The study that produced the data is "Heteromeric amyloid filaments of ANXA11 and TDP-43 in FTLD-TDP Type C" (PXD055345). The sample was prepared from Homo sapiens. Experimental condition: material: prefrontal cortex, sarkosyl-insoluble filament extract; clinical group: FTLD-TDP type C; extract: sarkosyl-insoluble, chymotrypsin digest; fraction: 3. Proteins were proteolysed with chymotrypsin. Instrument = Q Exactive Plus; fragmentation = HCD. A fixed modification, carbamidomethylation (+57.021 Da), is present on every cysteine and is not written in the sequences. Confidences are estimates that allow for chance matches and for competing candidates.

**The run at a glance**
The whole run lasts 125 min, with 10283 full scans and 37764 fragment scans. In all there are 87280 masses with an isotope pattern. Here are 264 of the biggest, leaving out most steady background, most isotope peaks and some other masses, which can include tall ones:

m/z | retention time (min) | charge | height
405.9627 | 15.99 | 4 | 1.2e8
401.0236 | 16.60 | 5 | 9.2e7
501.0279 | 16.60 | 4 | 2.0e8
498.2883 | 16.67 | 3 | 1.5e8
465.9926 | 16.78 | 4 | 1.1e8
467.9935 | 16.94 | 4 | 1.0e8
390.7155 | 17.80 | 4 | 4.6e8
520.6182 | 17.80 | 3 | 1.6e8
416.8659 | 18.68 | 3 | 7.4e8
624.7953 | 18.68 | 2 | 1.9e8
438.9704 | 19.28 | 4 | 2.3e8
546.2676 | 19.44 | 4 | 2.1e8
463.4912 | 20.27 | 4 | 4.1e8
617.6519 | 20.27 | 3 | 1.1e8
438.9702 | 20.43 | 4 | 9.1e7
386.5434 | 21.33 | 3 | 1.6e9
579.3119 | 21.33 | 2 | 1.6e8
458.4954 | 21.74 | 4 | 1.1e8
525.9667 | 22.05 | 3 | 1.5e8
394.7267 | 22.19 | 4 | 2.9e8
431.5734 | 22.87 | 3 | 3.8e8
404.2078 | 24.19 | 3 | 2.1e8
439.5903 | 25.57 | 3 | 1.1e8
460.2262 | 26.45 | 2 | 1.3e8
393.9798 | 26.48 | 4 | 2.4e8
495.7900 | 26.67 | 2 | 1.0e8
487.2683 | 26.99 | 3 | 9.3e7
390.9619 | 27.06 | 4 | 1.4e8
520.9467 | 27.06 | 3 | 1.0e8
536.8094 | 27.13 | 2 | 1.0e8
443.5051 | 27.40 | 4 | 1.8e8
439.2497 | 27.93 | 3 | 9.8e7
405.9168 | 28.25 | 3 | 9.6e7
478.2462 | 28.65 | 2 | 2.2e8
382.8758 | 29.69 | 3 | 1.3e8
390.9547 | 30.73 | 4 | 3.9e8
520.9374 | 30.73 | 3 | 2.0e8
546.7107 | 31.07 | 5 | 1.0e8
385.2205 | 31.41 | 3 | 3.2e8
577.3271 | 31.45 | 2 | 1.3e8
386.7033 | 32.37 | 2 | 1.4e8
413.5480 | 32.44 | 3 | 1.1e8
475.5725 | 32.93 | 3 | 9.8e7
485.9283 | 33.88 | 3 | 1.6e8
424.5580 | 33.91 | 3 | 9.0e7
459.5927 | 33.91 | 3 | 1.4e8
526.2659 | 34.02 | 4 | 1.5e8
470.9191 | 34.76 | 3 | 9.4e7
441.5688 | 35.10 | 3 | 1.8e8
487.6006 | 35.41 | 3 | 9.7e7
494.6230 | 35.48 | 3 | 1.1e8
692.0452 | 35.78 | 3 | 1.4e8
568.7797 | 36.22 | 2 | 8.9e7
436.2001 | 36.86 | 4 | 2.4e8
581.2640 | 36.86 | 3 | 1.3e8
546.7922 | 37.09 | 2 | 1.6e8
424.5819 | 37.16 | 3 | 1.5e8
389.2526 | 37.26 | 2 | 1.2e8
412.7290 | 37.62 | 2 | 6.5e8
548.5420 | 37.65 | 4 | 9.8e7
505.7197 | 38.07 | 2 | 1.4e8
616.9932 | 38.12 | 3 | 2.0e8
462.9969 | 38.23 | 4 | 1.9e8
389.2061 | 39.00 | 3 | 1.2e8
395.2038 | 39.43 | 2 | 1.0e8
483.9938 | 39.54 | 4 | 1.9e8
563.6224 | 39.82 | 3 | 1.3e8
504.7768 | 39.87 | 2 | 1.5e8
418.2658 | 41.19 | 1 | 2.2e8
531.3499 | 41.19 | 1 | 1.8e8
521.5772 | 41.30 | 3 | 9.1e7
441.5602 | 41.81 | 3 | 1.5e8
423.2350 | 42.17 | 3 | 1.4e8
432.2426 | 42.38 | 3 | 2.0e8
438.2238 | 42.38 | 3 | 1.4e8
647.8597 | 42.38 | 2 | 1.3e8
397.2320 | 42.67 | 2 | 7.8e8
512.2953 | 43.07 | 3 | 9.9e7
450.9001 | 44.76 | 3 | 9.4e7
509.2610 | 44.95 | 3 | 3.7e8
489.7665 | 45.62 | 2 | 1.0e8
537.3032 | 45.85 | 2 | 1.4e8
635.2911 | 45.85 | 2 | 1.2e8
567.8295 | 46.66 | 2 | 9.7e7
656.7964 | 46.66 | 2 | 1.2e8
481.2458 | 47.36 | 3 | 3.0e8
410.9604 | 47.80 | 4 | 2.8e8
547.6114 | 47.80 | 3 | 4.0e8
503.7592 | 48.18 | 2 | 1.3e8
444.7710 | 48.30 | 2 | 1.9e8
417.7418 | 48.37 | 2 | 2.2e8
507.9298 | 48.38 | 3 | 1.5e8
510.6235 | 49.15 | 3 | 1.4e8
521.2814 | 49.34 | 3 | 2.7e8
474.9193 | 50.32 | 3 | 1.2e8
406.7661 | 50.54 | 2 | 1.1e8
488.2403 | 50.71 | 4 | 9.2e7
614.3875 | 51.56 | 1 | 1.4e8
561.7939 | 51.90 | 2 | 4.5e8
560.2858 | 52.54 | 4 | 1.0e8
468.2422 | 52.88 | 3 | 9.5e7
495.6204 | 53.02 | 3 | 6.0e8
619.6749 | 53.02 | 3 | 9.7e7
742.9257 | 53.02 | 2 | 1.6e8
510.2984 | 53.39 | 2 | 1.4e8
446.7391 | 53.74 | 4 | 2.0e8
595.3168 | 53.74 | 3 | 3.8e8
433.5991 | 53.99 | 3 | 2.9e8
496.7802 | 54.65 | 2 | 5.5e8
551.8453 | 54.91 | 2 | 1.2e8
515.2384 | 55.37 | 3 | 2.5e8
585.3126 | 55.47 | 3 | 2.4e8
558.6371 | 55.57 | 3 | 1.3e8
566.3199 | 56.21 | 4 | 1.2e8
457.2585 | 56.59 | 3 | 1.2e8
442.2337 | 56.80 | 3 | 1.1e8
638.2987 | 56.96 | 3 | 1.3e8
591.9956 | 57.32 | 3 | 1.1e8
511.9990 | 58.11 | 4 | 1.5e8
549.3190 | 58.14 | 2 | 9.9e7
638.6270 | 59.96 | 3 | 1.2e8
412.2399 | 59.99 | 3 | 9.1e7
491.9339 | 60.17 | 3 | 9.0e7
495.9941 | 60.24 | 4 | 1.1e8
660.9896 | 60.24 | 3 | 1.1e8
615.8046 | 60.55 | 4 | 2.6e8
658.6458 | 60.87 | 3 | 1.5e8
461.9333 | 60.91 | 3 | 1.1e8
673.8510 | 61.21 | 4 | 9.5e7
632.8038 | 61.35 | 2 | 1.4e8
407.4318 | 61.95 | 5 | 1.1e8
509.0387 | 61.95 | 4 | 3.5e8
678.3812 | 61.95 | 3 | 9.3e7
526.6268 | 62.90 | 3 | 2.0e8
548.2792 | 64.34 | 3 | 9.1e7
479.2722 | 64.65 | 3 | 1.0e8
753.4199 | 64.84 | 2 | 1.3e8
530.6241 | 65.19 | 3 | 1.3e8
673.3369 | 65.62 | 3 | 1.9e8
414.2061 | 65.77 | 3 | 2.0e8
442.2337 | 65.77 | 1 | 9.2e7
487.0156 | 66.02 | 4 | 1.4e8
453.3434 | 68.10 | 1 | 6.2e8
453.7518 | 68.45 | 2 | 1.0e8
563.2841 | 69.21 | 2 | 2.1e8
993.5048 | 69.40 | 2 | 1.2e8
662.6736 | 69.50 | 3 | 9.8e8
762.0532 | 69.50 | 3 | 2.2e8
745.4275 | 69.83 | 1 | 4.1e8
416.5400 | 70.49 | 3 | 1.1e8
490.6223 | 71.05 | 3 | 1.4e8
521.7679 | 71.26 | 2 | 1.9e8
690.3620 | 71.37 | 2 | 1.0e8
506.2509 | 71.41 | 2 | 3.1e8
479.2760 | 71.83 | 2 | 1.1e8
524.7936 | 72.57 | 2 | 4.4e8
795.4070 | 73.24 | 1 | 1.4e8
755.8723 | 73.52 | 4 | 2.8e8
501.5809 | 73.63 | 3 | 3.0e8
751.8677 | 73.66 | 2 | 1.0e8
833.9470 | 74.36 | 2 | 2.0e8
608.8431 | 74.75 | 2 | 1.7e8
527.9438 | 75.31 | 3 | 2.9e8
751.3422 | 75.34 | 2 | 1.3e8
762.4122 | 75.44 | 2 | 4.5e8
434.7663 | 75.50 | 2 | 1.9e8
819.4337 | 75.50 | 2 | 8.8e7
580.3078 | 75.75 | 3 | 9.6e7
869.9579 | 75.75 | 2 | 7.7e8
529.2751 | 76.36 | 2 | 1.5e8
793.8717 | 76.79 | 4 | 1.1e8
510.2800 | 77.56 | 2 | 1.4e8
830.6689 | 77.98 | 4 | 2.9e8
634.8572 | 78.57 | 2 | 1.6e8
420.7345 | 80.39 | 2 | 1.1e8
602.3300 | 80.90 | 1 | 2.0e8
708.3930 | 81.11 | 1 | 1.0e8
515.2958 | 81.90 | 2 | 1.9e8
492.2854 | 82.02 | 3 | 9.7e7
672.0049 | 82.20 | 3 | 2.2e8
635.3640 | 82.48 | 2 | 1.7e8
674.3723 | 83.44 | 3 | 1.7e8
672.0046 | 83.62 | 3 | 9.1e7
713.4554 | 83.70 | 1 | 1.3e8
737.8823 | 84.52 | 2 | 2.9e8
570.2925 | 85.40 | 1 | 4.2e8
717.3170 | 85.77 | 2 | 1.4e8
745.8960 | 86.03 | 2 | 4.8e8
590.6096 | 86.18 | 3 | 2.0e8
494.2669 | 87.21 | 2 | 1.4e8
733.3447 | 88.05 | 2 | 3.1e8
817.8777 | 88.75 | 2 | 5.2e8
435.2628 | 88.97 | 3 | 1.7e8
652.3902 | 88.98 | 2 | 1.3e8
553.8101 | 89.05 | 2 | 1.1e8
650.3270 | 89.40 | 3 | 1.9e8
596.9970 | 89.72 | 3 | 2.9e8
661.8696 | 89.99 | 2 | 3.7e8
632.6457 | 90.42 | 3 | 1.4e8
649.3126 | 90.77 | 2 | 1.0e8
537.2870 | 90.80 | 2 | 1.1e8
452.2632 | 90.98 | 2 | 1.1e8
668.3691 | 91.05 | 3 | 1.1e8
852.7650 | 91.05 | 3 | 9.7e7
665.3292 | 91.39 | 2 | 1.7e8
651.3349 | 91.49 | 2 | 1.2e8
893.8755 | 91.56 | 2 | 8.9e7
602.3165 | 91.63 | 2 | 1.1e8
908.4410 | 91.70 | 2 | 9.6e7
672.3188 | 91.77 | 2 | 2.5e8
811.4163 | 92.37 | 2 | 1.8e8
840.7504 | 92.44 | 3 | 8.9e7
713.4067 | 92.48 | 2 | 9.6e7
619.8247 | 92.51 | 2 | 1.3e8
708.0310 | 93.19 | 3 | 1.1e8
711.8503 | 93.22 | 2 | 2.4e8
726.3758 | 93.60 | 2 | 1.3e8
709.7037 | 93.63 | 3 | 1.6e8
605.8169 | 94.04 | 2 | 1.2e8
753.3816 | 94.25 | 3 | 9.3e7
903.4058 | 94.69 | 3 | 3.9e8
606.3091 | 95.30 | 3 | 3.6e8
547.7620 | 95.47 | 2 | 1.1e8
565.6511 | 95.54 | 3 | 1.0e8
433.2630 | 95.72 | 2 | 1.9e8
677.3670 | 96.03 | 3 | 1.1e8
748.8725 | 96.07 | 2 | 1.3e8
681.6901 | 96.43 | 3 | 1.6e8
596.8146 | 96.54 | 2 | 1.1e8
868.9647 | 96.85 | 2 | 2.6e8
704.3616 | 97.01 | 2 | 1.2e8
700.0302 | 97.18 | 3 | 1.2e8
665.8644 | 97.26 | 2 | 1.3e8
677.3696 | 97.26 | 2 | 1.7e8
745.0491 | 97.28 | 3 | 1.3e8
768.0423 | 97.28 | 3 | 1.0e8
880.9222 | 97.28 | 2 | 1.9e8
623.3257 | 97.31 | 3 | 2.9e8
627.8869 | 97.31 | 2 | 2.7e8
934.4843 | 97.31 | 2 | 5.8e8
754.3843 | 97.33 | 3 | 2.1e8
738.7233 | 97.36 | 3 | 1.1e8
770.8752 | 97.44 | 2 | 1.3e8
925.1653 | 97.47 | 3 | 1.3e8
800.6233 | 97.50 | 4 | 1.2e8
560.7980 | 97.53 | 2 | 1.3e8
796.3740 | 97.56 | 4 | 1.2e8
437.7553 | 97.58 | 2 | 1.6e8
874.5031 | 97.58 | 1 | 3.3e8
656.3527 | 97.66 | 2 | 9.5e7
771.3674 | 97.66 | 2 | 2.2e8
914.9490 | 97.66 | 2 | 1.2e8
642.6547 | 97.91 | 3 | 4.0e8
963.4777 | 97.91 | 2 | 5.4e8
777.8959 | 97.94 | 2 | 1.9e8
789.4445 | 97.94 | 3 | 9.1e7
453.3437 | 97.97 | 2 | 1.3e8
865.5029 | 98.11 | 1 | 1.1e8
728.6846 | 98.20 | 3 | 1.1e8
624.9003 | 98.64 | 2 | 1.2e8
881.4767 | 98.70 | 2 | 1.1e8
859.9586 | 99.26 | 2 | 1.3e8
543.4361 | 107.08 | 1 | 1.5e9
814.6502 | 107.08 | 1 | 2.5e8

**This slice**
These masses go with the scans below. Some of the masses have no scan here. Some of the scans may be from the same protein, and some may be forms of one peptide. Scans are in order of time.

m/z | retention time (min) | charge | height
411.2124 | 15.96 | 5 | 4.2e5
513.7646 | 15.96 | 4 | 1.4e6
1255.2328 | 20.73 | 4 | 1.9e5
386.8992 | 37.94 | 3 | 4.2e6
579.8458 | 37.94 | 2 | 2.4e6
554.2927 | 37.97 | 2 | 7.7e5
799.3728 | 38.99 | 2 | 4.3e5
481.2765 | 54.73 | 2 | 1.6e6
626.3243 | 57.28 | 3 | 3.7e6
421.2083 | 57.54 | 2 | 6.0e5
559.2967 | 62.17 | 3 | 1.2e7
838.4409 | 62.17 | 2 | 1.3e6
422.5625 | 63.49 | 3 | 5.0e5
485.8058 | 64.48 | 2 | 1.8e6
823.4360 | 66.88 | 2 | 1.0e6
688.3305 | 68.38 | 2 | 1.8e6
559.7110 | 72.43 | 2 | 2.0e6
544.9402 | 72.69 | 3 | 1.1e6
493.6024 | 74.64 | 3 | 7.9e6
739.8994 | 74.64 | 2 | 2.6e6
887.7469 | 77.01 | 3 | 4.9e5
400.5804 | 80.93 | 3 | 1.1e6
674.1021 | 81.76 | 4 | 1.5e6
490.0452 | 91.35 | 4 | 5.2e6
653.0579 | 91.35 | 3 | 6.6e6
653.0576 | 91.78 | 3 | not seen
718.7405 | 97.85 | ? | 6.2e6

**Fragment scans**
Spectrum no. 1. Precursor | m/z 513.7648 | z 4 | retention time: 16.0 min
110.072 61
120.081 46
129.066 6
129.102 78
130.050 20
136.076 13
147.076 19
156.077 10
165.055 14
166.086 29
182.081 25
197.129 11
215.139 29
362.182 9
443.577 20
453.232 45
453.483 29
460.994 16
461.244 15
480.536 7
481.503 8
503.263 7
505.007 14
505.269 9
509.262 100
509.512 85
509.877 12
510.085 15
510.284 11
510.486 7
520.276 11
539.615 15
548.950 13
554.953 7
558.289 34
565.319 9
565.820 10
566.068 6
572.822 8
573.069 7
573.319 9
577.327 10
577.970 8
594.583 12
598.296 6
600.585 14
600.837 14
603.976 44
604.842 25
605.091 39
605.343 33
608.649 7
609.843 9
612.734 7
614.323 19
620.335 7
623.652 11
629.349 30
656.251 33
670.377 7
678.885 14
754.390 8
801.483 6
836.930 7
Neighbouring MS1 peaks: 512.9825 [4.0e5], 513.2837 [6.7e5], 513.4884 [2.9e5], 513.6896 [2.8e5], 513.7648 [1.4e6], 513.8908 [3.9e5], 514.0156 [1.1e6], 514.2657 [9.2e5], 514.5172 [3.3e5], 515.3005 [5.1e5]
What each peak is: 166.086 (y1) | 503.263 (y4) | 443.577 (y10+++) | 520.276 (y12+++) | 836.930 (y13++) | 558.289 (y13+++) | 603.976 (y14+++) | 453.232 (y14++++) | 481.503 (y15++++) | 362.182 (b3-H2O) | 215.139 (a2) | 509.262 (p-H2O++++) | 509.512 (p-NH3++++) | 110.072 (imm(H)) | 120.081 (imm(F)) | 453.483 (y14++++ isotope)
Candidate sequences:
1. EIHNTEERQKRQVTHF	strong, 90%
Protein: Tyrosine-protein phosphatase non-receptor type 9 (PTPN9, P43378)

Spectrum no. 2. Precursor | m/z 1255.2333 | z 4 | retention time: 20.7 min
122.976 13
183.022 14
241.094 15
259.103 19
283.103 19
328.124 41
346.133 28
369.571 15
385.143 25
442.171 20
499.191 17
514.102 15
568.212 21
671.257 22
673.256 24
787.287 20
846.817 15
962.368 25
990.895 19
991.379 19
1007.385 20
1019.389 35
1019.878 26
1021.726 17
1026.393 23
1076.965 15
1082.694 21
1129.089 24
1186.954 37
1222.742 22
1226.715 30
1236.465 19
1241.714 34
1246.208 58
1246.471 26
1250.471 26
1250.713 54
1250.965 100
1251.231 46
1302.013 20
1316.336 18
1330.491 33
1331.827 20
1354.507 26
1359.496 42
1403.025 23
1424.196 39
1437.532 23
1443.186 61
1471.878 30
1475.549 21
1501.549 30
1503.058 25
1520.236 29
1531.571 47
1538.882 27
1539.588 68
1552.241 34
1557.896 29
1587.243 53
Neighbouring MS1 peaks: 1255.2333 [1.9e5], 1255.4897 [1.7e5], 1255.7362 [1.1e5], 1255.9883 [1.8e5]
What each peak is: -
Candidate sequences: unknown

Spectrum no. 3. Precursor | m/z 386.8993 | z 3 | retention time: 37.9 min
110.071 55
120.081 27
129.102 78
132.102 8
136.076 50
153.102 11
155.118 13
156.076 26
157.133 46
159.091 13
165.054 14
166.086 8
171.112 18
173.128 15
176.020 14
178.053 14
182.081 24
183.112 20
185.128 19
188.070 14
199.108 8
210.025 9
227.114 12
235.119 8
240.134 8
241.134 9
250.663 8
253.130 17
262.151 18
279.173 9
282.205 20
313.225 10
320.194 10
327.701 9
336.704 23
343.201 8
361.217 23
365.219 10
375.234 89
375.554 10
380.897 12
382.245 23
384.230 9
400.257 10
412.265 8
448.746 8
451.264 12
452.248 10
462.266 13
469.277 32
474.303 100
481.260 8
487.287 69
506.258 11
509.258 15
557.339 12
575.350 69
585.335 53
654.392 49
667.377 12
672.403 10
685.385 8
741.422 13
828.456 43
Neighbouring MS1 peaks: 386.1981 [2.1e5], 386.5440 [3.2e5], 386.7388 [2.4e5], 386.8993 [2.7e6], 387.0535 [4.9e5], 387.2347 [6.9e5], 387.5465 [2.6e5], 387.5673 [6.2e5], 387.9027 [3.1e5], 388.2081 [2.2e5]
What each peak is: 132.102 (y1) | 375.234 (y3) | 474.303 (y4) | 575.350 (y5) | 672.403 (y6) | 336.704 (y6++) | 313.225 (b3) | 400.257 (b4) | 487.287 (b5) | 685.385 (b7) | 343.201 (b7++) | 557.339 (y5-H2O) | 279.173 (y5-H2O++) | 654.392 (y6-H2O) | 327.701 (y6-H2O++) | 741.422 (y7-H2O) | 828.456 (y8-H2O) | 183.112 (b2-NH3) | 382.245 (b4-H2O) | 469.277 (b5-H2O) | 667.377 (b7-H2O) | 380.897 (p-H2O+++) | 157.133 (int AI-CO) | 171.112 (int PT-CO) | 185.128 (int AI) | 199.108 (int PT)
Candidate sequences:
1. KAISSPTVSRL	strong, 90%

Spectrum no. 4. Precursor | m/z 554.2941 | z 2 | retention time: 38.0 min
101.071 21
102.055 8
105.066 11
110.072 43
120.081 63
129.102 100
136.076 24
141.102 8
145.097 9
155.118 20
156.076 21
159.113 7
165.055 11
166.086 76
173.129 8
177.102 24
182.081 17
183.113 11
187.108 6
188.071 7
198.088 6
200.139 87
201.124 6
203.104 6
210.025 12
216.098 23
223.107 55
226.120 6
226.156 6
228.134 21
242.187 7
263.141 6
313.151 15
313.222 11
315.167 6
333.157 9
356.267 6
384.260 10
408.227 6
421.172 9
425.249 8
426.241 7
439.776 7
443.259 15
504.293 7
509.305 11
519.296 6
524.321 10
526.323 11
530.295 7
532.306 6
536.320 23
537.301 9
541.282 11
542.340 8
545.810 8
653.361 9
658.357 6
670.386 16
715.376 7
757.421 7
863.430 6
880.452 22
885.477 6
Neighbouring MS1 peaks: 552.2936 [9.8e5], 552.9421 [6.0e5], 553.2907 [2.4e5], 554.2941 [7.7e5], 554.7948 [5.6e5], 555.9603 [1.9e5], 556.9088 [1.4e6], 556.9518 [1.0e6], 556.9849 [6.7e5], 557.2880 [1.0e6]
What each peak is: 166.086 (y1) | 223.107 (y2) | 880.452 (y8) | 228.134 (b2) | 443.259 (b4) | 670.386 (b6) | 757.421 (b7) | 885.477 (b8) | 333.157 (y3-H2O) | 421.172 (y4-NH3) | 863.430 (y8-NH3) | 425.249 (b4-H2O) | 524.321 (b5-H2O) | 653.361 (b6-NH3) | 200.139 (a2) | 159.113 (int SV-CO) | 187.108 (int SV) | 198.088 (int QS-H2O) | 216.098 (int QS) | 242.187 (int IK) | 315.167 (int SVQ) | 101.071 (imm(Q)) | 120.081 (imm(F))
Candidate sequences:
1. NIKSVQSQGF	very strong, 99%
Protein: ADP-ribosylation factor-like protein 3 (ARL3, P36405)

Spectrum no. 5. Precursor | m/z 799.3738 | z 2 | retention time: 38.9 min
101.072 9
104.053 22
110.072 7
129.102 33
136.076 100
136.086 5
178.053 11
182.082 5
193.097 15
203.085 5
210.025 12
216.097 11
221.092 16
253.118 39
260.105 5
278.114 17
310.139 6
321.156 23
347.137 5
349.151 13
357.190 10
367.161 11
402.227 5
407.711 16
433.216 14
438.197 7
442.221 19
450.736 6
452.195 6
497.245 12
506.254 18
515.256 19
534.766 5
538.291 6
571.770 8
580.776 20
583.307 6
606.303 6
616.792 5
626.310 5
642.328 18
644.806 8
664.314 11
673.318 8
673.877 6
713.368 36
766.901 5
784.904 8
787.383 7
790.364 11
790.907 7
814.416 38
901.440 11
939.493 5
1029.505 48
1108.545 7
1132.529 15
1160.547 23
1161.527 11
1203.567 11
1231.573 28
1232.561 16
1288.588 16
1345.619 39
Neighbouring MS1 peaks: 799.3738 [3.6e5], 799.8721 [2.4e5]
What each peak is: 253.118 (y2) | 310.139 (y3) | 367.161 (y4) | 438.197 (y5) | 642.328 (b7) | 713.368 (b8) | 357.190 (b8++) | 814.416 (b9) | 407.711 (b9++) | 901.440 (b10) | 1029.505 (b11) | 515.256 (b11++) | 1160.547 (b12) | 580.776 (b12++) | 1231.573 (b13) | 644.806 (b14++) | 1345.619 (b15) | 673.318 (b15++) | 349.151 (y4-H2O) | 442.221 (b10-H2O++) | 506.254 (b11-H2O++) | 571.770 (b12-H2O++) | 664.314 (b15-H2O++) | 790.364 (p-H2O++) | 193.097 (int GY-CO) | 203.085 (int MA) | 216.097 (int SQ) | 221.092 (int GY) | 260.105 (int QM) | 278.114 (int GGY) | 347.137 (int SQM) | 101.072 (imm(Q)) | 104.053 (imm(M)) | 136.076 (imm(Y))
Candidate sequences:
1. RGVGSNAATSQMAGGYA	very strong, 99%
Protein: Plasmolipin (PLLP, Q9Y342)

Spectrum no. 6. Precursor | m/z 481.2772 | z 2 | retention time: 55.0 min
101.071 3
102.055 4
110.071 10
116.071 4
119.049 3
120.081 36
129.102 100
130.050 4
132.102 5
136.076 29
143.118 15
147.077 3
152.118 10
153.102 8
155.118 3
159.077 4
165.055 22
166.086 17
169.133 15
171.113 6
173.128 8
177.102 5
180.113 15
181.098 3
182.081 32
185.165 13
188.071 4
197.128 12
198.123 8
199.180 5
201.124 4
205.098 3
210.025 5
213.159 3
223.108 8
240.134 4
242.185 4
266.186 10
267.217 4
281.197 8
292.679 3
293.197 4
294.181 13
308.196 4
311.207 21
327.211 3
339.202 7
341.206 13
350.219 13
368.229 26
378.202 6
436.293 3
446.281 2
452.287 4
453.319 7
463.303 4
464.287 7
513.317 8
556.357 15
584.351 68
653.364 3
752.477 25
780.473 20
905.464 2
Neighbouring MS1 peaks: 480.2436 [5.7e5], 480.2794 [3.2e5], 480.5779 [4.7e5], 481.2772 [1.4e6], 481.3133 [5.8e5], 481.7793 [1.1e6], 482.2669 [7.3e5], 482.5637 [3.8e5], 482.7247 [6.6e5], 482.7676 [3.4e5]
What each peak is: 182.081 (y1) | 378.202 (y3) | 513.317 (b5) | 584.351 (b6) | 292.679 (b6++) | 341.206 (b7++) | 780.473 (b8) | 556.357 (a6) | 752.477 (a8) | 136.076 (imm(Y))
Candidate sequences:
1. RISVGAPVY	strong, 95%
Protein: Core histone macro-H2A.2 (MACROH2A2, Q9P0M6)

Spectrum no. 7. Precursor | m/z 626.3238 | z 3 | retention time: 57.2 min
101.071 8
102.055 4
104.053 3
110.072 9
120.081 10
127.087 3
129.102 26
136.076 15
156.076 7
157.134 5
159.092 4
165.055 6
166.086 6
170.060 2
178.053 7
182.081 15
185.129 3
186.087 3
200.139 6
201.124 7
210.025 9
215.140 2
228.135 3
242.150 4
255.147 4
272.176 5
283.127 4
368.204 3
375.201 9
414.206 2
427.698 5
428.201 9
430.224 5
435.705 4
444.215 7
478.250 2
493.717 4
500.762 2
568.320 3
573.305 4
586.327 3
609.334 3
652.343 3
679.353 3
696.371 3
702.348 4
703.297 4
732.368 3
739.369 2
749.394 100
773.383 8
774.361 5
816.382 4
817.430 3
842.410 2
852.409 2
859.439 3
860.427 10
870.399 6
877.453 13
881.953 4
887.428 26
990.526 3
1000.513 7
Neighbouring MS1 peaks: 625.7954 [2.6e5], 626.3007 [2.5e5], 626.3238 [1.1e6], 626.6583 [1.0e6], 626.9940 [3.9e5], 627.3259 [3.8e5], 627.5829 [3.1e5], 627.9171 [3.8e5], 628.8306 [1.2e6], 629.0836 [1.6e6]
What each peak is: 182.081 (y1) | 283.127 (y2) | 652.343 (y5) | 749.394 (y6) | 375.201 (y6++) | 877.453 (y7) | 990.526 (y8) | 185.129 (b2) | 573.305 (b5) | 702.348 (b6) | 773.383 (b7) | 887.428 (b8) | 444.215 (b8++) | 1000.513 (b9) | 500.762 (b9++) | 732.368 (y6-NH3) | 859.439 (y7-H2O) | 860.427 (y7-NH3) | 430.224 (y7-H2O++) | 774.361 (y13-NH3++) | 870.399 (b8-NH3) | 435.705 (b8-NH3++) | 739.369 (b13-H2O++) | 157.134 (a2) | 186.087 (int AN) | 200.139 (int AK) | 201.124 (int VT) | 228.135 (int NI) | 242.150 (int IQ) | 368.204 (int PNR) | 568.320 (int PNRVT) | 101.071 (imm(Q)) | 102.055 (imm(E)) | 104.053 (imm(M)) | 136.076 (imm(Y))
Candidate sequences:
1. LAKMEEANIQPNRVTY	very strong, 99%
Protein: Leucine-rich PPR motif-containing protein, mitochondrial (LRPPRC, P42704)

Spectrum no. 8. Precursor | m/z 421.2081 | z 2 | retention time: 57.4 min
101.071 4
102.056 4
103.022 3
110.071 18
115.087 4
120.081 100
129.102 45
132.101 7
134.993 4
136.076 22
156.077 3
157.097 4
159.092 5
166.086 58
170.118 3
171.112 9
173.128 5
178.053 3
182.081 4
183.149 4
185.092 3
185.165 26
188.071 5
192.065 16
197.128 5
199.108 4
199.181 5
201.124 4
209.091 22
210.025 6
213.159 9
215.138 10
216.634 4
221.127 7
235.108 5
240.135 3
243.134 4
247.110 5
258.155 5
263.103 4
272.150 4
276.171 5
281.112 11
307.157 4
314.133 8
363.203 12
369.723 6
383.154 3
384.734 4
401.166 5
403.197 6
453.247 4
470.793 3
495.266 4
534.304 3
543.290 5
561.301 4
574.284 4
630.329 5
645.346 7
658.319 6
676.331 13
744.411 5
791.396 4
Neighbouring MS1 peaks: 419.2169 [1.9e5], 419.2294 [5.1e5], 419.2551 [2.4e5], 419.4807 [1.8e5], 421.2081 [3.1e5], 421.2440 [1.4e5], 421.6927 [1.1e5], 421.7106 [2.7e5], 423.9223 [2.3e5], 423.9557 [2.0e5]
What each peak is: 166.086 (y1) | 281.112 (y2) | 276.171 (b2) | 363.203 (b3) | 561.301 (b5) | 676.331 (b6) | 263.103 (y2-H2O) | 543.290 (b5-H2O) | 272.150 (b5-H2O++) | 658.319 (b6-H2O) | 314.133 (int PTD) | 401.166 (int SPTD) | 120.081 (imm(F))
Candidate sequences:
1. KFSPTDF	strong, 95%
Protein: Leucine-rich PPR motif-containing protein, mitochondrial (LRPPRC, P42704)

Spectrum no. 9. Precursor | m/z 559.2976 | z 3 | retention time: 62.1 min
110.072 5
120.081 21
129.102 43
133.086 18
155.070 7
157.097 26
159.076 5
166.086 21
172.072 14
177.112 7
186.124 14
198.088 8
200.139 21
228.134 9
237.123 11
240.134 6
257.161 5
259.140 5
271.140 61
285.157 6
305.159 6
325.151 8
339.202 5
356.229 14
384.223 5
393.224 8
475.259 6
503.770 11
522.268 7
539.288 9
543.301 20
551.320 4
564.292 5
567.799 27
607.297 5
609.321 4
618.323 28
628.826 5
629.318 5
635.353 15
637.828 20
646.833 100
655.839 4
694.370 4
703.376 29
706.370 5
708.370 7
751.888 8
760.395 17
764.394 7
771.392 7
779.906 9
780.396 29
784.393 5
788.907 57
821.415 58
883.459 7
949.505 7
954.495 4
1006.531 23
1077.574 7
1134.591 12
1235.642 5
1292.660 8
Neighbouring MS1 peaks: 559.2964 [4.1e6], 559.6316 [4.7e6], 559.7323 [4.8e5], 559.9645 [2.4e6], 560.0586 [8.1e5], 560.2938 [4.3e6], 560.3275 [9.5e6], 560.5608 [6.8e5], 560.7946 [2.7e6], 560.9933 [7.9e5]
What each peak is: 166.086 (y1) | 237.123 (y2) | 393.224 (y3) | 522.268 (y4) | 635.353 (y5) | 764.394 (y6) | 821.415 (y7) | 949.505 (y8) | 475.259 (y8++) | 1006.531 (y9) | 503.770 (y9++) | 1077.574 (y10) | 539.288 (y10++) | 1134.591 (y11) | 567.799 (y11++) | 1235.642 (y12) | 618.323 (y12++) | 1292.660 (y13) | 646.833 (y13++) | 703.376 (y14++) | 760.395 (y15++) | 788.907 (y16++) | 157.097 (b2) | 271.140 (b3) | 384.223 (b4) | 609.321 (y12-H2O++) | 637.828 (y13-H2O++) | 694.370 (y14-H2O++) | 751.888 (y15-NH3++) | 779.906 (y16-H2O++) | 780.396 (y16-NH3++) | 129.102 (a2) | 356.229 (a4) | 159.076 (int GT) | 172.072 (int GN) | 186.124 (int GK) | 200.139 (int NL-CO) | 228.134 (int NL) | 257.161 (int AGK) | 285.157 (int GNL) | 120.081 (imm(F))
Candidate sequences:
1. VGNLGTGAGKGELERAF	very strong, 99%
Protein: Serine/arginine-rich splicing factor 7 (SRSF7, Q16629)

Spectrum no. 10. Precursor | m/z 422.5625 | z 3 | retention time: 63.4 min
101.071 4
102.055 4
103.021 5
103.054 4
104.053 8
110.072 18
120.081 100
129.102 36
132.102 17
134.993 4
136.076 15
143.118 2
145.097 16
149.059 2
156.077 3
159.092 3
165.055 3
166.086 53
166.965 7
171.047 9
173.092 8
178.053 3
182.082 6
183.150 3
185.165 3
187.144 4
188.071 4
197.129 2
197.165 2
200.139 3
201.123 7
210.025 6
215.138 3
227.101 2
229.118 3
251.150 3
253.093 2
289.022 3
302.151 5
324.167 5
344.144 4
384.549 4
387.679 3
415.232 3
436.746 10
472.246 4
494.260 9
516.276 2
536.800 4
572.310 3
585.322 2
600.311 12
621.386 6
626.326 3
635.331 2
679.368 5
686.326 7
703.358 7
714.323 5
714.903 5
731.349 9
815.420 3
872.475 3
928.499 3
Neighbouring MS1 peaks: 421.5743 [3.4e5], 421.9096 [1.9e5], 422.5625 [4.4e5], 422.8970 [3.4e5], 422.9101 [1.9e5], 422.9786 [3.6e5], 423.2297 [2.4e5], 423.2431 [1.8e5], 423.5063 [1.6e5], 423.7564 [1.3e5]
What each peak is: 166.086 (y1) | 173.092 (b2) | 415.232 (b4) | 516.276 (b5) | 436.746 (b8++) | 494.260 (b9++) | 145.097 (a2) | 200.139 (int AK) | 201.123 (int LD-CO) | 229.118 (int LD) | 344.144 (int LDD) | 120.081 (imm(F))
Candidate sequences:
1. TAKNTKLDDLF	very strong, 99%
Protein: Leucine-rich PPR motif-containing protein, mitochondrial (LRPPRC, P42704)

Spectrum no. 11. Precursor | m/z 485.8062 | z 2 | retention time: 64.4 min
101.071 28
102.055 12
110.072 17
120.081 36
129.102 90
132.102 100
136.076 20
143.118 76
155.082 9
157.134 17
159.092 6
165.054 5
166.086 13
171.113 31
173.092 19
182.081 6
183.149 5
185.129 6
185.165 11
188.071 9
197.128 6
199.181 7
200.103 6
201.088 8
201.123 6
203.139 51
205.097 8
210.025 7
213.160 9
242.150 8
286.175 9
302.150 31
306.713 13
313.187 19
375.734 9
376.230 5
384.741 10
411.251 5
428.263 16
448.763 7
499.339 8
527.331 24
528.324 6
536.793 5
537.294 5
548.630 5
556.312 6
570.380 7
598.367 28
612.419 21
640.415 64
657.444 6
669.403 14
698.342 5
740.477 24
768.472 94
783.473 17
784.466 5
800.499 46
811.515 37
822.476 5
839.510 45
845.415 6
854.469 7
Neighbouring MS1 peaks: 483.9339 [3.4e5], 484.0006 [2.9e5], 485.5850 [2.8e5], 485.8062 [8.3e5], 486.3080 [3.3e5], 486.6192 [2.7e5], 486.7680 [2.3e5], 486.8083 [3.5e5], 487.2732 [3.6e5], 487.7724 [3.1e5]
What each peak is: 132.102 (y1) | 203.139 (y2) | 800.499 (y7) | 171.113 (b2) | 428.263 (b4) | 527.331 (b5) | 640.415 (b6) | 768.472 (b7) | 384.741 (b7++) | 839.510 (b8) | 185.129 (y2-H2O) | 313.187 (y3-H2O) | 783.473 (y7-NH3) | 375.734 (b7-H2O++) | 376.230 (b7-NH3++) | 822.476 (b8-NH3) | 411.251 (b8-H2O++) | 143.118 (a2) | 499.339 (a5) | 612.419 (a6) | 740.477 (a7) | 811.515 (a8) | 185.165 (int VI-CO) | 200.103 (int QA) | 201.123 (int VT) | 213.160 (int VI) | 242.150 (int IQ) | 101.071 (imm(Q))
Candidate sequences:
1. AVTRVIQAL	very strong, 99%
Protein: Leucine-rich PPR motif-containing protein, mitochondrial (LRPPRC, P42704)

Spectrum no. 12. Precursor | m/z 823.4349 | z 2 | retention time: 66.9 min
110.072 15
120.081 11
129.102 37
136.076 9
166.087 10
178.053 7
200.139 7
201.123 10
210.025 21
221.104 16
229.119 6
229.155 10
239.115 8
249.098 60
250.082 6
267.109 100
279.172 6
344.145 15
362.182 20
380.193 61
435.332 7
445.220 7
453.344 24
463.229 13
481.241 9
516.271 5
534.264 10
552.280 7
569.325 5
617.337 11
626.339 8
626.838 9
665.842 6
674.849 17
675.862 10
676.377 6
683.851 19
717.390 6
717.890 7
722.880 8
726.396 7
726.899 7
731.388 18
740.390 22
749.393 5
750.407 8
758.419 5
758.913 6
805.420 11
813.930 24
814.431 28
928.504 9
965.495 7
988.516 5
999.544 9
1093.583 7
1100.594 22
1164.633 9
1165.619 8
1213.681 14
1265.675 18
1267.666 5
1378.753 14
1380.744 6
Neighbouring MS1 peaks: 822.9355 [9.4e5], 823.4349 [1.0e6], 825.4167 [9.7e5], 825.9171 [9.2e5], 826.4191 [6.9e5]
What each peak is: 166.087 (y1) | 279.172 (y2) | 750.407 (y6) | 965.495 (y8) | 1093.583 (y9) | 1164.633 (y10) | 1265.675 (y11) | 1378.753 (y12) | 758.419 (y13++) | 267.109 (b2) | 380.193 (b3) | 481.241 (b4) | 552.280 (b5) | 626.339 (b11++) | 683.851 (b12++) | 740.390 (b13++) | 749.393 (y13-H2O++) | 249.098 (b2-H2O) | 362.182 (b3-H2O) | 463.229 (b4-H2O) | 534.264 (b5-H2O) | 617.337 (b11-H2O++) | 674.849 (b12-H2O++) | 731.388 (b13-H2O++) | 239.115 (a2) | 813.930 (p-H2O++) | 814.431 (p-NH3++) | 200.139 (int AK) | 201.123 (int LD-CO) | 229.119 (int LD) | 344.145 (int LDD) | 110.072 (imm(H)) | 120.081 (imm(F)) | 626.838 (b11++ isotope) | 758.913 (y13++ isotope)
Candidate sequences:
1. EHLTAKNTKLDDLF selected as M+1	very strong, 99%
Protein: Leucine-rich PPR motif-containing protein, mitochondrial (LRPPRC, P42704)

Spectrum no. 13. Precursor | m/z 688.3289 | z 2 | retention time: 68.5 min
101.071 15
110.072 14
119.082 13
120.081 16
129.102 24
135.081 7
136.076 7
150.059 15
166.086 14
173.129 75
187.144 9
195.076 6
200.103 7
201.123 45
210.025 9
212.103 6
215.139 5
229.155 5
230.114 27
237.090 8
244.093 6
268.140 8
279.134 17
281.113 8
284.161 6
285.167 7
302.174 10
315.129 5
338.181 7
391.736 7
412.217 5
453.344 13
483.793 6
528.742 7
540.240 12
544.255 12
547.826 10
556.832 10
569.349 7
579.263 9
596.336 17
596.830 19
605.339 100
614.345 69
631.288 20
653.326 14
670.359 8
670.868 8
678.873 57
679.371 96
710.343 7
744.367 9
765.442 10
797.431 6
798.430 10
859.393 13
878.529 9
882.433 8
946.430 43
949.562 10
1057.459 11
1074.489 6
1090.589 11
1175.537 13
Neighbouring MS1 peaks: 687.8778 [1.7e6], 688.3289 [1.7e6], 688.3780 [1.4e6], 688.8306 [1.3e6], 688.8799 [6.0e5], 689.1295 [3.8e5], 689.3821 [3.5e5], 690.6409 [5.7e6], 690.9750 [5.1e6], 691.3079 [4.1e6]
What each peak is: 150.059 (y1) | 237.090 (y2) | 544.255 (y5) | 631.288 (y6) | 744.367 (y7) | 859.393 (y8) | 946.430 (y9) | 1074.489 (y10) | 1175.537 (y11) | 201.123 (b2) | 302.174 (b3) | 1057.459 (y10-NH3) | 528.742 (y10-H2O++) | 579.263 (y11-H2O++) | 284.161 (b3-H2O) | 412.217 (b4-H2O) | 173.129 (a2) | 338.181 (int ISH) | 101.071 (imm(Q)) | 110.072 (imm(H))
Candidate sequences:
1. SLTQSDISHIGSM	very strong, 99%
Protein: Core histone macro-H2A.2 (MACROH2A2, Q9P0M6)

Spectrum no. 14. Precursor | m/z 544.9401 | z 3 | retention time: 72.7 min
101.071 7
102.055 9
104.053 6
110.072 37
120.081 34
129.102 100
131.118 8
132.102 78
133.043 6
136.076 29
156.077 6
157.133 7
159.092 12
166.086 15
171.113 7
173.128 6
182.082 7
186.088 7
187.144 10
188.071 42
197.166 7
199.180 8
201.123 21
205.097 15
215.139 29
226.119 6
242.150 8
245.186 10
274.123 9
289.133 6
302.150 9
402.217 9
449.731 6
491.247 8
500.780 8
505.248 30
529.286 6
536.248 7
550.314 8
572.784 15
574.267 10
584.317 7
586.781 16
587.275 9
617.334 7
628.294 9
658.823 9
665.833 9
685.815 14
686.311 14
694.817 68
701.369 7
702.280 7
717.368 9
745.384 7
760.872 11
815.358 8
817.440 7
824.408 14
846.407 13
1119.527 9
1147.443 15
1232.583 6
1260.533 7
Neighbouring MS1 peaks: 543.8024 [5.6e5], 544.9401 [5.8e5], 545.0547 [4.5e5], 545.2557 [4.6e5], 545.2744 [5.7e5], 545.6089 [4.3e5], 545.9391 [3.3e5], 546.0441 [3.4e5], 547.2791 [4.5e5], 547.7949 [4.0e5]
What each peak is: 132.102 (y1) | 245.186 (y2) | 402.217 (b3) | 574.267 (b5) | 824.408 (b7) | 505.248 (b9++) | 586.781 (b10++) | 694.817 (b12++) | 628.294 (b11-H2O++) | 685.815 (b12-H2O++) | 101.071 (imm(Q)) | 110.072 (imm(H)) | 133.043 (imm(C(cam))) | 136.076 (imm(Y)) | 686.311 (b12-H2O++ isotope)
Candidate sequences:
1. KICGDIHGQYTDLL	very strong, 99%
Protein: Serine/threonine-protein phosphatase PP1-beta catalytic subunit (PPP1CB, P62140)

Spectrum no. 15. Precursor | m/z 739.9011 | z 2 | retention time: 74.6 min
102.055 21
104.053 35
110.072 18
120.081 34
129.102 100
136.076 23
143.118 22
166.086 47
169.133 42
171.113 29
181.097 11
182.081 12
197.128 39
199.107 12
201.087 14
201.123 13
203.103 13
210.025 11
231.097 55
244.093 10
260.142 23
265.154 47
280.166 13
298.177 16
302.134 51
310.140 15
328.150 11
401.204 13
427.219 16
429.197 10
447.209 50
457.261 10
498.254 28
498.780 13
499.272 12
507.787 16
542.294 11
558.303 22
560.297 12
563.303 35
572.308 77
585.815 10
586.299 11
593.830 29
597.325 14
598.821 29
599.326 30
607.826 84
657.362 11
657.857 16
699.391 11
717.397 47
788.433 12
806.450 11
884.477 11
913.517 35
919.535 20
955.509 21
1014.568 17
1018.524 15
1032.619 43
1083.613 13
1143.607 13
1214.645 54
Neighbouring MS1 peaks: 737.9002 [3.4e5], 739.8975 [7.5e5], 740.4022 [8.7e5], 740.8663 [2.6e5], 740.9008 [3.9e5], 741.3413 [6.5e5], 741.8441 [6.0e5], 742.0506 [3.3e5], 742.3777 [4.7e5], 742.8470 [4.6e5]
What each peak is: 166.086 (y1) | 265.154 (y2) | 260.142 (b2) | 717.397 (b6) | 913.517 (b8) | 457.261 (b8++) | 1014.568 (b9) | 507.787 (b9++) | 1143.607 (b10) | 572.308 (b10++) | 1214.645 (b11) | 607.826 (b11++) | 657.362 (b12++) | 586.299 (b5-H2O) | 699.391 (b6-H2O) | 498.780 (b9-H2O++) | 499.272 (b9-NH3++) | 563.303 (b10-H2O++) | 598.821 (b11-H2O++) | 143.118 (int AV-CO) | 169.133 (int PV-CO) | 171.113 (int AV) | 197.128 (int PV) | 201.087 (int EA) | 201.123 (int VT) | 203.103 (int TE-CO) | 231.097 (int TE) | 280.166 (int PVT-H2O) | 298.177 (int PVT) | 302.134 (int TEA) | 401.204 (int VTEA) | 427.219 (int PVTE) | 498.254 (int PVTEA) | 597.325 (int PVTEAV) | 102.055 (imm(E)) | 104.053 (imm(M)) | 120.081 (imm(F)) | 599.326 (b11-H2O++ isotope)
Candidate sequences:
1. MKTKDLPVTEAVF	very strong, 98%
Protein: Leucine-rich PPR motif-containing protein, mitochondrial (LRPPRC, P42704)

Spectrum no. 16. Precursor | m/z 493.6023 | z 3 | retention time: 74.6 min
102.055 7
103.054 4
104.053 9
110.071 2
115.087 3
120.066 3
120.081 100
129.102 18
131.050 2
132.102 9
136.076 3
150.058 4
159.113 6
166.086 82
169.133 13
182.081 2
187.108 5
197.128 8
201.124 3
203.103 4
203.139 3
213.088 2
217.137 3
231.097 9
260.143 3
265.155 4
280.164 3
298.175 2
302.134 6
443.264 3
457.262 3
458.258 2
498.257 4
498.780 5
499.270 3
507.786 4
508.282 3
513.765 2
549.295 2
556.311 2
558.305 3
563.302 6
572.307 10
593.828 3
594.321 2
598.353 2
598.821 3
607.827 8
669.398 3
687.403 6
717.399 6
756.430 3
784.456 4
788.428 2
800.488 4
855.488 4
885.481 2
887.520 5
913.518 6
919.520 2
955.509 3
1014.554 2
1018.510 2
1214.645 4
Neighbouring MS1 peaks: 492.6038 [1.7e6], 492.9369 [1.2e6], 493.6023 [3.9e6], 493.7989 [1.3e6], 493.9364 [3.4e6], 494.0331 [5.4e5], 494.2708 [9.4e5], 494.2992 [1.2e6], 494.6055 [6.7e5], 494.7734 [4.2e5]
Same neutral mass as scan 15, at another charge and at about the same time. Shared peaks include that scan's b8, b8++, b9++, b10++, b11, b11++, y1 and y2.
What each peak is: 166.086 (y1) | 265.155 (y2) | 260.143 (b2) | 717.399 (b6) | 913.518 (b8) | 457.262 (b8++) | 507.786 (b9++) | 572.307 (b10++) | 1214.645 (b11) | 607.827 (b11++) | 498.780 (b9-H2O++) | 499.270 (b9-NH3++) | 563.302 (b10-H2O++) | 598.821 (b11-H2O++) | 169.133 (int PV-CO) | 197.128 (int PV) | 201.124 (int VT) | 203.103 (int TE-CO) | 213.088 (int TE-H2O) | 231.097 (int TE) | 280.164 (int PVT-H2O) | 298.175 (int PVT) | 302.134 (int TEA) | 458.258 (int TKDL) | 498.257 (int PVTEA) | 102.055 (imm(E)) | 104.053 (imm(M)) | 120.081 (imm(F))
Candidate sequences:
1. MKTKDLPVTEAVF	very strong, 99%
Protein: Leucine-rich PPR motif-containing protein, mitochondrial (LRPPRC, P42704)

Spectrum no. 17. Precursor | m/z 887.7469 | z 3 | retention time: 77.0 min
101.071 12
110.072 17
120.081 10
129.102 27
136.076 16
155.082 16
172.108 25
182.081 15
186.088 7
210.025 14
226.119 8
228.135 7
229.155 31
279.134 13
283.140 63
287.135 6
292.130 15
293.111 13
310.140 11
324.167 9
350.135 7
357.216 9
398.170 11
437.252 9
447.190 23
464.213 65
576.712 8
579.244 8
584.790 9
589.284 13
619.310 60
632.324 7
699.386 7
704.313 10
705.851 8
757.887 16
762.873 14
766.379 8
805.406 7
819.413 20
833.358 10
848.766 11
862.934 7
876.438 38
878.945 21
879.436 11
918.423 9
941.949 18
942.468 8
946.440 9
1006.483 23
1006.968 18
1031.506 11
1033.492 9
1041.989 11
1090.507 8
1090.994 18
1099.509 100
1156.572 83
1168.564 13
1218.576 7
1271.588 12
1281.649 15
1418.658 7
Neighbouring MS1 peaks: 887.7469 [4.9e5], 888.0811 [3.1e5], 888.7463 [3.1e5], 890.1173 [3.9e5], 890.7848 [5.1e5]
What each peak is: 182.081 (y1) | 310.140 (y2) | 464.213 (y4) | 579.244 (y5) | 918.423 (b9) | 1031.506 (b10) | 1168.564 (b11) | 584.790 (b11++) | 1281.649 (b12) | 705.851 (b13++) | 762.873 (b14++) | 819.413 (b15++) | 876.438 (b16++) | 941.949 (b17++) | 1006.483 (b18++) | 1041.989 (b19++) | 1099.509 (b20++) | 292.130 (y2-H2O) | 293.111 (y2-NH3) | 350.135 (y3-NH3) | 447.190 (y4-NH3) | 632.324 (b12-H2O++) | 1033.492 (b19-NH3++) | 1090.507 (b20-H2O++) | 1090.994 (b20-NH3++) | 155.082 (int PG) | 186.088 (int QG) | 228.135 (int NL) | 283.140 (int PGQ) | 398.170 (int DPGQ) | 101.071 (imm(Q)) | 110.072 (imm(H)) | 136.076 (imm(Y))
Candidate sequences:
1. VSSSQGRSELHIENLNMEADPGQY	very strong, 99%
Protein: Basigin (BSG, P35613)
Apparently also in the isolation window: KDLFDPIIEDRHGGY/2 at m/z 887.94, with 357.216 (b3) | 589.284 (y5) | 619.310 (b5) | 704.313 (y6) | 833.358 (y7) | 946.440 (y8) | 1156.572 (y10)

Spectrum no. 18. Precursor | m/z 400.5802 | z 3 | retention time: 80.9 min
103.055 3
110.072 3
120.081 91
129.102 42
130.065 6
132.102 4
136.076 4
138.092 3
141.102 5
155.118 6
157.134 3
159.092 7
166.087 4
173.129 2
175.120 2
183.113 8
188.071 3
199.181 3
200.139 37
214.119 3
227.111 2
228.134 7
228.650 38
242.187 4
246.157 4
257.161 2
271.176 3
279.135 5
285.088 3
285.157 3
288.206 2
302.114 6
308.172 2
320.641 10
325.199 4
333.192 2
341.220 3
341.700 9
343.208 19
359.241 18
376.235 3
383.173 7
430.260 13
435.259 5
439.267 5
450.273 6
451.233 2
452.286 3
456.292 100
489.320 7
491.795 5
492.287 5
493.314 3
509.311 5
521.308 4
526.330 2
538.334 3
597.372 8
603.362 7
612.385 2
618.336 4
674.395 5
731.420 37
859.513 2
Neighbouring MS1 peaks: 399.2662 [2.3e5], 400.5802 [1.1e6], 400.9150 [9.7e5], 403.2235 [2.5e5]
What each peak is: 132.102 (y1) | 288.206 (y2) | 359.241 (y3) | 456.292 (y4) | 228.650 (y4++) | 603.362 (y5) | 674.395 (y6) | 731.420 (y7) | 859.513 (y8) | 430.260 (y8++) | 228.134 (b2) | 341.220 (b3) | 526.330 (b5) | 597.372 (b6) | 271.176 (y2-NH3) | 439.267 (y4-NH3) | 452.286 (b4-NH3) | 509.311 (b5-NH3) | 200.139 (a2) | 242.187 (int LK) | 257.161 (int KGA) | 325.199 (int PAR) | 120.081 (imm(F))
Candidate sequences:
1. NLLKGAFPARL	very strong, 99%
Protein: Tyrosine-protein phosphatase non-receptor type 9 (PTPN9, P43378)

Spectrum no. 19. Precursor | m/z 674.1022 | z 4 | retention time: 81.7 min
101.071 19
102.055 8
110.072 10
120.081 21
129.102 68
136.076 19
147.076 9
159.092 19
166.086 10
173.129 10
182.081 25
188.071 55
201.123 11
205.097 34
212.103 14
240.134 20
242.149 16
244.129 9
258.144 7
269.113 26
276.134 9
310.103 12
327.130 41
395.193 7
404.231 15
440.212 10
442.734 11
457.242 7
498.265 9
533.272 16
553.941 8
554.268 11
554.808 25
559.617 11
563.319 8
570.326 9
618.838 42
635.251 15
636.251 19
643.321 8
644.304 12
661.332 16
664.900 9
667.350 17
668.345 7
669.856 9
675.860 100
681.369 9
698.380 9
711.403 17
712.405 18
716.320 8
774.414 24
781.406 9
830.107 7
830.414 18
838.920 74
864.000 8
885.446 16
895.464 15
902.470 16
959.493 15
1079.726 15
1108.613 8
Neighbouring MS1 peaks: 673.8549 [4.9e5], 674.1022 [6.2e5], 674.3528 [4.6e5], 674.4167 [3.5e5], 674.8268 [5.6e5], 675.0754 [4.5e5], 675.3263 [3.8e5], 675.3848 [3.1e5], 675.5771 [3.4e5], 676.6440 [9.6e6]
What each peak is: 205.097 (y1) | 276.134 (y2) | 404.231 (y3) | 533.272 (y4) | 661.332 (y5) | 774.414 (y6) | 902.470 (y7) | 498.265 (b10++) | 1108.613 (b11) | 554.808 (b11++) | 618.838 (b12++) | 675.860 (b13++) | 781.406 (b15++) | 838.920 (b16++) | 559.617 (b16+++) | 895.464 (b17++) | 959.493 (b18++) | 643.321 (y5-H2O) | 644.304 (y5-NH3) | 885.446 (y7-NH3) | 442.734 (y7-H2O++) | 240.134 (b3-NH3) | 120.081 (b3-H2O++) | 667.350 (b13-NH3++) | 830.414 (b16-NH3++) | 212.103 (int NP) | 242.149 (int IQ) | 258.144 (int EK) | 327.130 (int PND) | 440.212 (int PNDI) | 457.242 (int QEKA) | 101.071 (imm(Q)) | 102.055 (imm(E)) | 159.092 (imm(W))
Candidate sequences:
1. KGAGPEIRDAIQNPNDIQLQEKAW selected as M+2	very strong, 99%
Protein: CYFIP-related Rac1 interactor A (CYRIA, Q9H0Q0)

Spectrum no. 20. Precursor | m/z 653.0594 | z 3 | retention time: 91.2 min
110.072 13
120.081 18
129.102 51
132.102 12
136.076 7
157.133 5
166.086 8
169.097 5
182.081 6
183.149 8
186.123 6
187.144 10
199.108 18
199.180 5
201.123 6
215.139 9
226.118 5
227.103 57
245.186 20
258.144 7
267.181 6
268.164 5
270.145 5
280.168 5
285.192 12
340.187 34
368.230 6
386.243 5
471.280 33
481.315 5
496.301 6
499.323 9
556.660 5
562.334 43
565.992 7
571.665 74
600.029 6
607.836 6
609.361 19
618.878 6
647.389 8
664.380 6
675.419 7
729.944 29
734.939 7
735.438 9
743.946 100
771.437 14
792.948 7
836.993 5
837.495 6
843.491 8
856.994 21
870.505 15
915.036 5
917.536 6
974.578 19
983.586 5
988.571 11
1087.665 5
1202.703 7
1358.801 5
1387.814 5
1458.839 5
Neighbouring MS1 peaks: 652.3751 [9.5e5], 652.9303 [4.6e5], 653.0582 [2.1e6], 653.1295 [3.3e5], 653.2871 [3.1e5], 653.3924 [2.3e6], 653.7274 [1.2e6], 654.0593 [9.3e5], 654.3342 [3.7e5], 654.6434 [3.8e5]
What each peak is: 132.102 (y1) | 245.186 (y2) | 471.280 (y4) | 974.578 (y8) | 1087.665 (y9) | 1387.814 (y13) | 1458.839 (y14) | 836.993 (y16++) | 915.036 (y18++) | 186.123 (b2) | 285.192 (b3) | 386.243 (b4) | 499.323 (b5) | 771.437 (b9) | 870.505 (b10) | 983.586 (b11) | 618.878 (b13++) | 675.419 (b14++) | 743.946 (b15++) | 856.994 (b17++) | 169.097 (b2-NH3) | 267.181 (b3-H2O) | 268.164 (b3-NH3) | 368.230 (b4-H2O) | 481.315 (b5-H2O) | 734.939 (b15-H2O++) | 735.438 (b15-NH3++) | 647.389 (p-NH3+++) | 187.144 (int TI-CO) | 199.108 (int PE-CO) | 201.123 (int VT) | 215.139 (int TI) | 227.103 (int PE) | 258.144 (int GVT) | 340.187 (int PEL) | 110.072 (imm(H)) | 837.495 (y16++ isotope)
Candidate sequences:
1. KGVTIASGGVLPRIHPELL	very strong, 99%
Protein: Core histone macro-H2A.2 (MACROH2A2, Q9P0M6)

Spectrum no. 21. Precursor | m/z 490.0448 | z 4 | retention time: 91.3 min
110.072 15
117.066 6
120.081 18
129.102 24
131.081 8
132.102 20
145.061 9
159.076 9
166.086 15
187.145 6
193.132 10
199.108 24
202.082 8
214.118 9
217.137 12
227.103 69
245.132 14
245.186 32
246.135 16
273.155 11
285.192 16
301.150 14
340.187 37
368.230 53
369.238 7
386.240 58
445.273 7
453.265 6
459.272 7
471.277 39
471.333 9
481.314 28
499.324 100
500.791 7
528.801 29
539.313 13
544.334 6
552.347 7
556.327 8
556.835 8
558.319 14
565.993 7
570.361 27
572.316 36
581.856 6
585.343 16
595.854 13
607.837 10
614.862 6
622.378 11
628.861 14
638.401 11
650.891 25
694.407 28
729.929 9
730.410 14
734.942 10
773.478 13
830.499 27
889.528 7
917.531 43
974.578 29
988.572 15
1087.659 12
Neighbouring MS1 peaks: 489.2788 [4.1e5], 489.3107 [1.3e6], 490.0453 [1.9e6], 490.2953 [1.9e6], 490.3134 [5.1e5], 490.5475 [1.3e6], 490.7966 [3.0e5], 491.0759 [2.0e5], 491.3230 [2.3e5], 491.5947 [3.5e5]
Same neutral mass as scan 20, in a different charge state and at about the same time. Recurring here: scan 20's b3, b4, b5, y1, y2, y4, y8 and y9.
What each peak is: 132.102 (y1) | 245.186 (y2) | 471.277 (y4) | 974.578 (y8) | 1087.659 (y9) | 544.334 (y9++) | 622.378 (y11++) | 650.891 (y12++) | 694.407 (y13++) | 729.929 (y14++) | 285.192 (b3) | 386.240 (b4) | 499.324 (b5) | 570.361 (b6) | 453.265 (y4-H2O) | 368.230 (b4-H2O) | 481.314 (b5-H2O) | 552.347 (b6-H2O) | 734.942 (b15-H2O++) | 471.333 (a5) | 117.066 (int SG-CO) | 131.081 (int AS-CO) | 145.061 (int SG) | 159.076 (int AS) | 199.108 (int PE-CO) | 202.082 (int SGG) | 214.118 (int GGV) | 227.103 (int PE) | 301.150 (int SGGV) | 340.187 (int PEL) | 110.072 (imm(H))
Candidate sequences:
1. KGVTIASGGVLPRIHPELL	very strong, 99%
Protein: Core histone macro-H2A.2 (MACROH2A2, Q9P0M6)

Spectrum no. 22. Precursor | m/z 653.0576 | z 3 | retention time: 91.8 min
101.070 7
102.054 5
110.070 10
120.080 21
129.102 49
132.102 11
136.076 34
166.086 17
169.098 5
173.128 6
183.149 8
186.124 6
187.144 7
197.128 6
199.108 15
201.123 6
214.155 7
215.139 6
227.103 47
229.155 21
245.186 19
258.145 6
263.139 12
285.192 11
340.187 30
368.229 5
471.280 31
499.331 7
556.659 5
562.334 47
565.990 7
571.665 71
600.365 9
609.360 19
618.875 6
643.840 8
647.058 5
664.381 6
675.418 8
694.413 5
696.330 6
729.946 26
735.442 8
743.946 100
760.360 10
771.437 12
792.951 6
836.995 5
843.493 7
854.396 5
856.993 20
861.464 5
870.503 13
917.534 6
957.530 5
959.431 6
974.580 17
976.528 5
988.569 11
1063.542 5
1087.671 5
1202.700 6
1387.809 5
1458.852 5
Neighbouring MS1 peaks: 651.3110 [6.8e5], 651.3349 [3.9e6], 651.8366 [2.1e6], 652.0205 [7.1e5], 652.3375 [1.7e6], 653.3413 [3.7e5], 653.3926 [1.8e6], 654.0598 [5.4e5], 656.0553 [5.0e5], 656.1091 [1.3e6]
Same neutral mass as scan 21, in a different charge state. Shared peaks include that scan's b3, y1, y2, y4, y8, y9 and y13++.
What each peak is: 132.102 (y1) | 245.186 (y2) | 471.280 (y4) | 974.580 (y8) | 1087.671 (y9) | 1387.809 (y13) | 694.413 (y13++) | 1458.852 (y14) | 836.995 (y16++) | 186.124 (b2) | 285.192 (b3) | 771.437 (b9) | 870.503 (b10) | 618.875 (b13++) | 675.418 (b14++) | 743.946 (b15++) | 856.993 (b17++) | 169.098 (b2-NH3) | 368.229 (b4-H2O) | 735.442 (b15-NH3++) | 647.058 (p-H2O+++) | 258.145 (int GVT) | 340.187 (int PEL) | 102.054 (imm(E)) | 110.070 (imm(H))
Candidate sequences:
1. KGVTIASGGVLPRIHPELL	very strong, 99%
Protein: Core histone macro-H2A.2 (MACROH2A2, Q9P0M6)

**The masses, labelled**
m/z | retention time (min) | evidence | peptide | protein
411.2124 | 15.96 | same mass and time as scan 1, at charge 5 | EIHNTEERQKRQVTHF | PTPN9
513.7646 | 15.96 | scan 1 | EIHNTEERQKRQVTHF | PTPN9
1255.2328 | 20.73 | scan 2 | unknown | -
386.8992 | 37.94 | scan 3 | KAISSPTVSRL | -
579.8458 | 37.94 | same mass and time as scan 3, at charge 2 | KAISSPTVSRL | -
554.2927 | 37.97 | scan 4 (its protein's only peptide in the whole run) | NIKSVQSQGF | ARL3 (rests on one peptide)
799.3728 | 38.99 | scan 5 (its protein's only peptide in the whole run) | RGVGSNAATSQMAGGYA | PLLP (rests on one peptide)
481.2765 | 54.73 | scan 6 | RISVGAPVY | MACROH2A2
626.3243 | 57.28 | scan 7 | LAKMEEANIQPNRVTY | LRPPRC
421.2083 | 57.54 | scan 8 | KFSPTDF | LRPPRC
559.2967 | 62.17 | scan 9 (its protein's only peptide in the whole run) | VGNLGTGAGKGELERAF | SRSF7 (rests on one peptide)
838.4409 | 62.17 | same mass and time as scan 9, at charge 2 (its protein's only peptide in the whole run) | VGNLGTGAGKGELERAF | SRSF7 (rests on one peptide)
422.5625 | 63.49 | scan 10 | TAKNTKLDDLF | LRPPRC
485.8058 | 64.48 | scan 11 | AVTRVIQAL | LRPPRC
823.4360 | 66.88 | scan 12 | EHLTAKNTKLDDLF selected as M+1 | LRPPRC
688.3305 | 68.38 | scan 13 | SLTQSDISHIGSM | MACROH2A2
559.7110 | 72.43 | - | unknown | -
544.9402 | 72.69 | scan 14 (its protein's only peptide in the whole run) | KICGDIHGQYTDLL | PPP1CB (rests on one peptide)
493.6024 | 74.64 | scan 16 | MKTKDLPVTEAVF | LRPPRC
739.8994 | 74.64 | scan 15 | MKTKDLPVTEAVF | LRPPRC
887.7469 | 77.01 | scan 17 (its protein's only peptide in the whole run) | VSSSQGRSELHIENLNMEADPGQY | BSG (rests on one peptide)
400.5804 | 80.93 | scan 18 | NLLKGAFPARL | PTPN9
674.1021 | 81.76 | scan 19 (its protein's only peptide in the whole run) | KGAGPEIRDAIQNPNDIQLQEKAW selected as M+2 | CYRIA (rests on one peptide)
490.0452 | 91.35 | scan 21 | KGVTIASGGVLPRIHPELL | MACROH2A2
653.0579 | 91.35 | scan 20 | KGVTIASGGVLPRIHPELL | MACROH2A2
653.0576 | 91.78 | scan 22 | KGVTIASGGVLPRIHPELL | MACROH2A2
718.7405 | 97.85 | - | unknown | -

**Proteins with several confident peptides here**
- Scans 1 and 18: 2 peptides of Tyrosine-protein phosphatase non-receptor type 9 (PTPN9, P43378). These scans cover residues 173-183 and 448-463 of its 593 residues.
- Scans 6, 13, 20, 21 and 22: 3 peptides of Core histone macro-H2A.2 (MACROH2A2, Q9P0M6). These scans cover residues 40-48, 96-114 and 198-210 of its 372 residues.
- Scans 7, 8, 10, 11, 12, 15 and 16: 6 peptides of Leucine-rich PPR motif-containing protein, mitochondrial (LRPPRC, P42704). These scans cover residues 178-200, 223-235, 1141-1149 and 1342-1355 of its 1394 residues.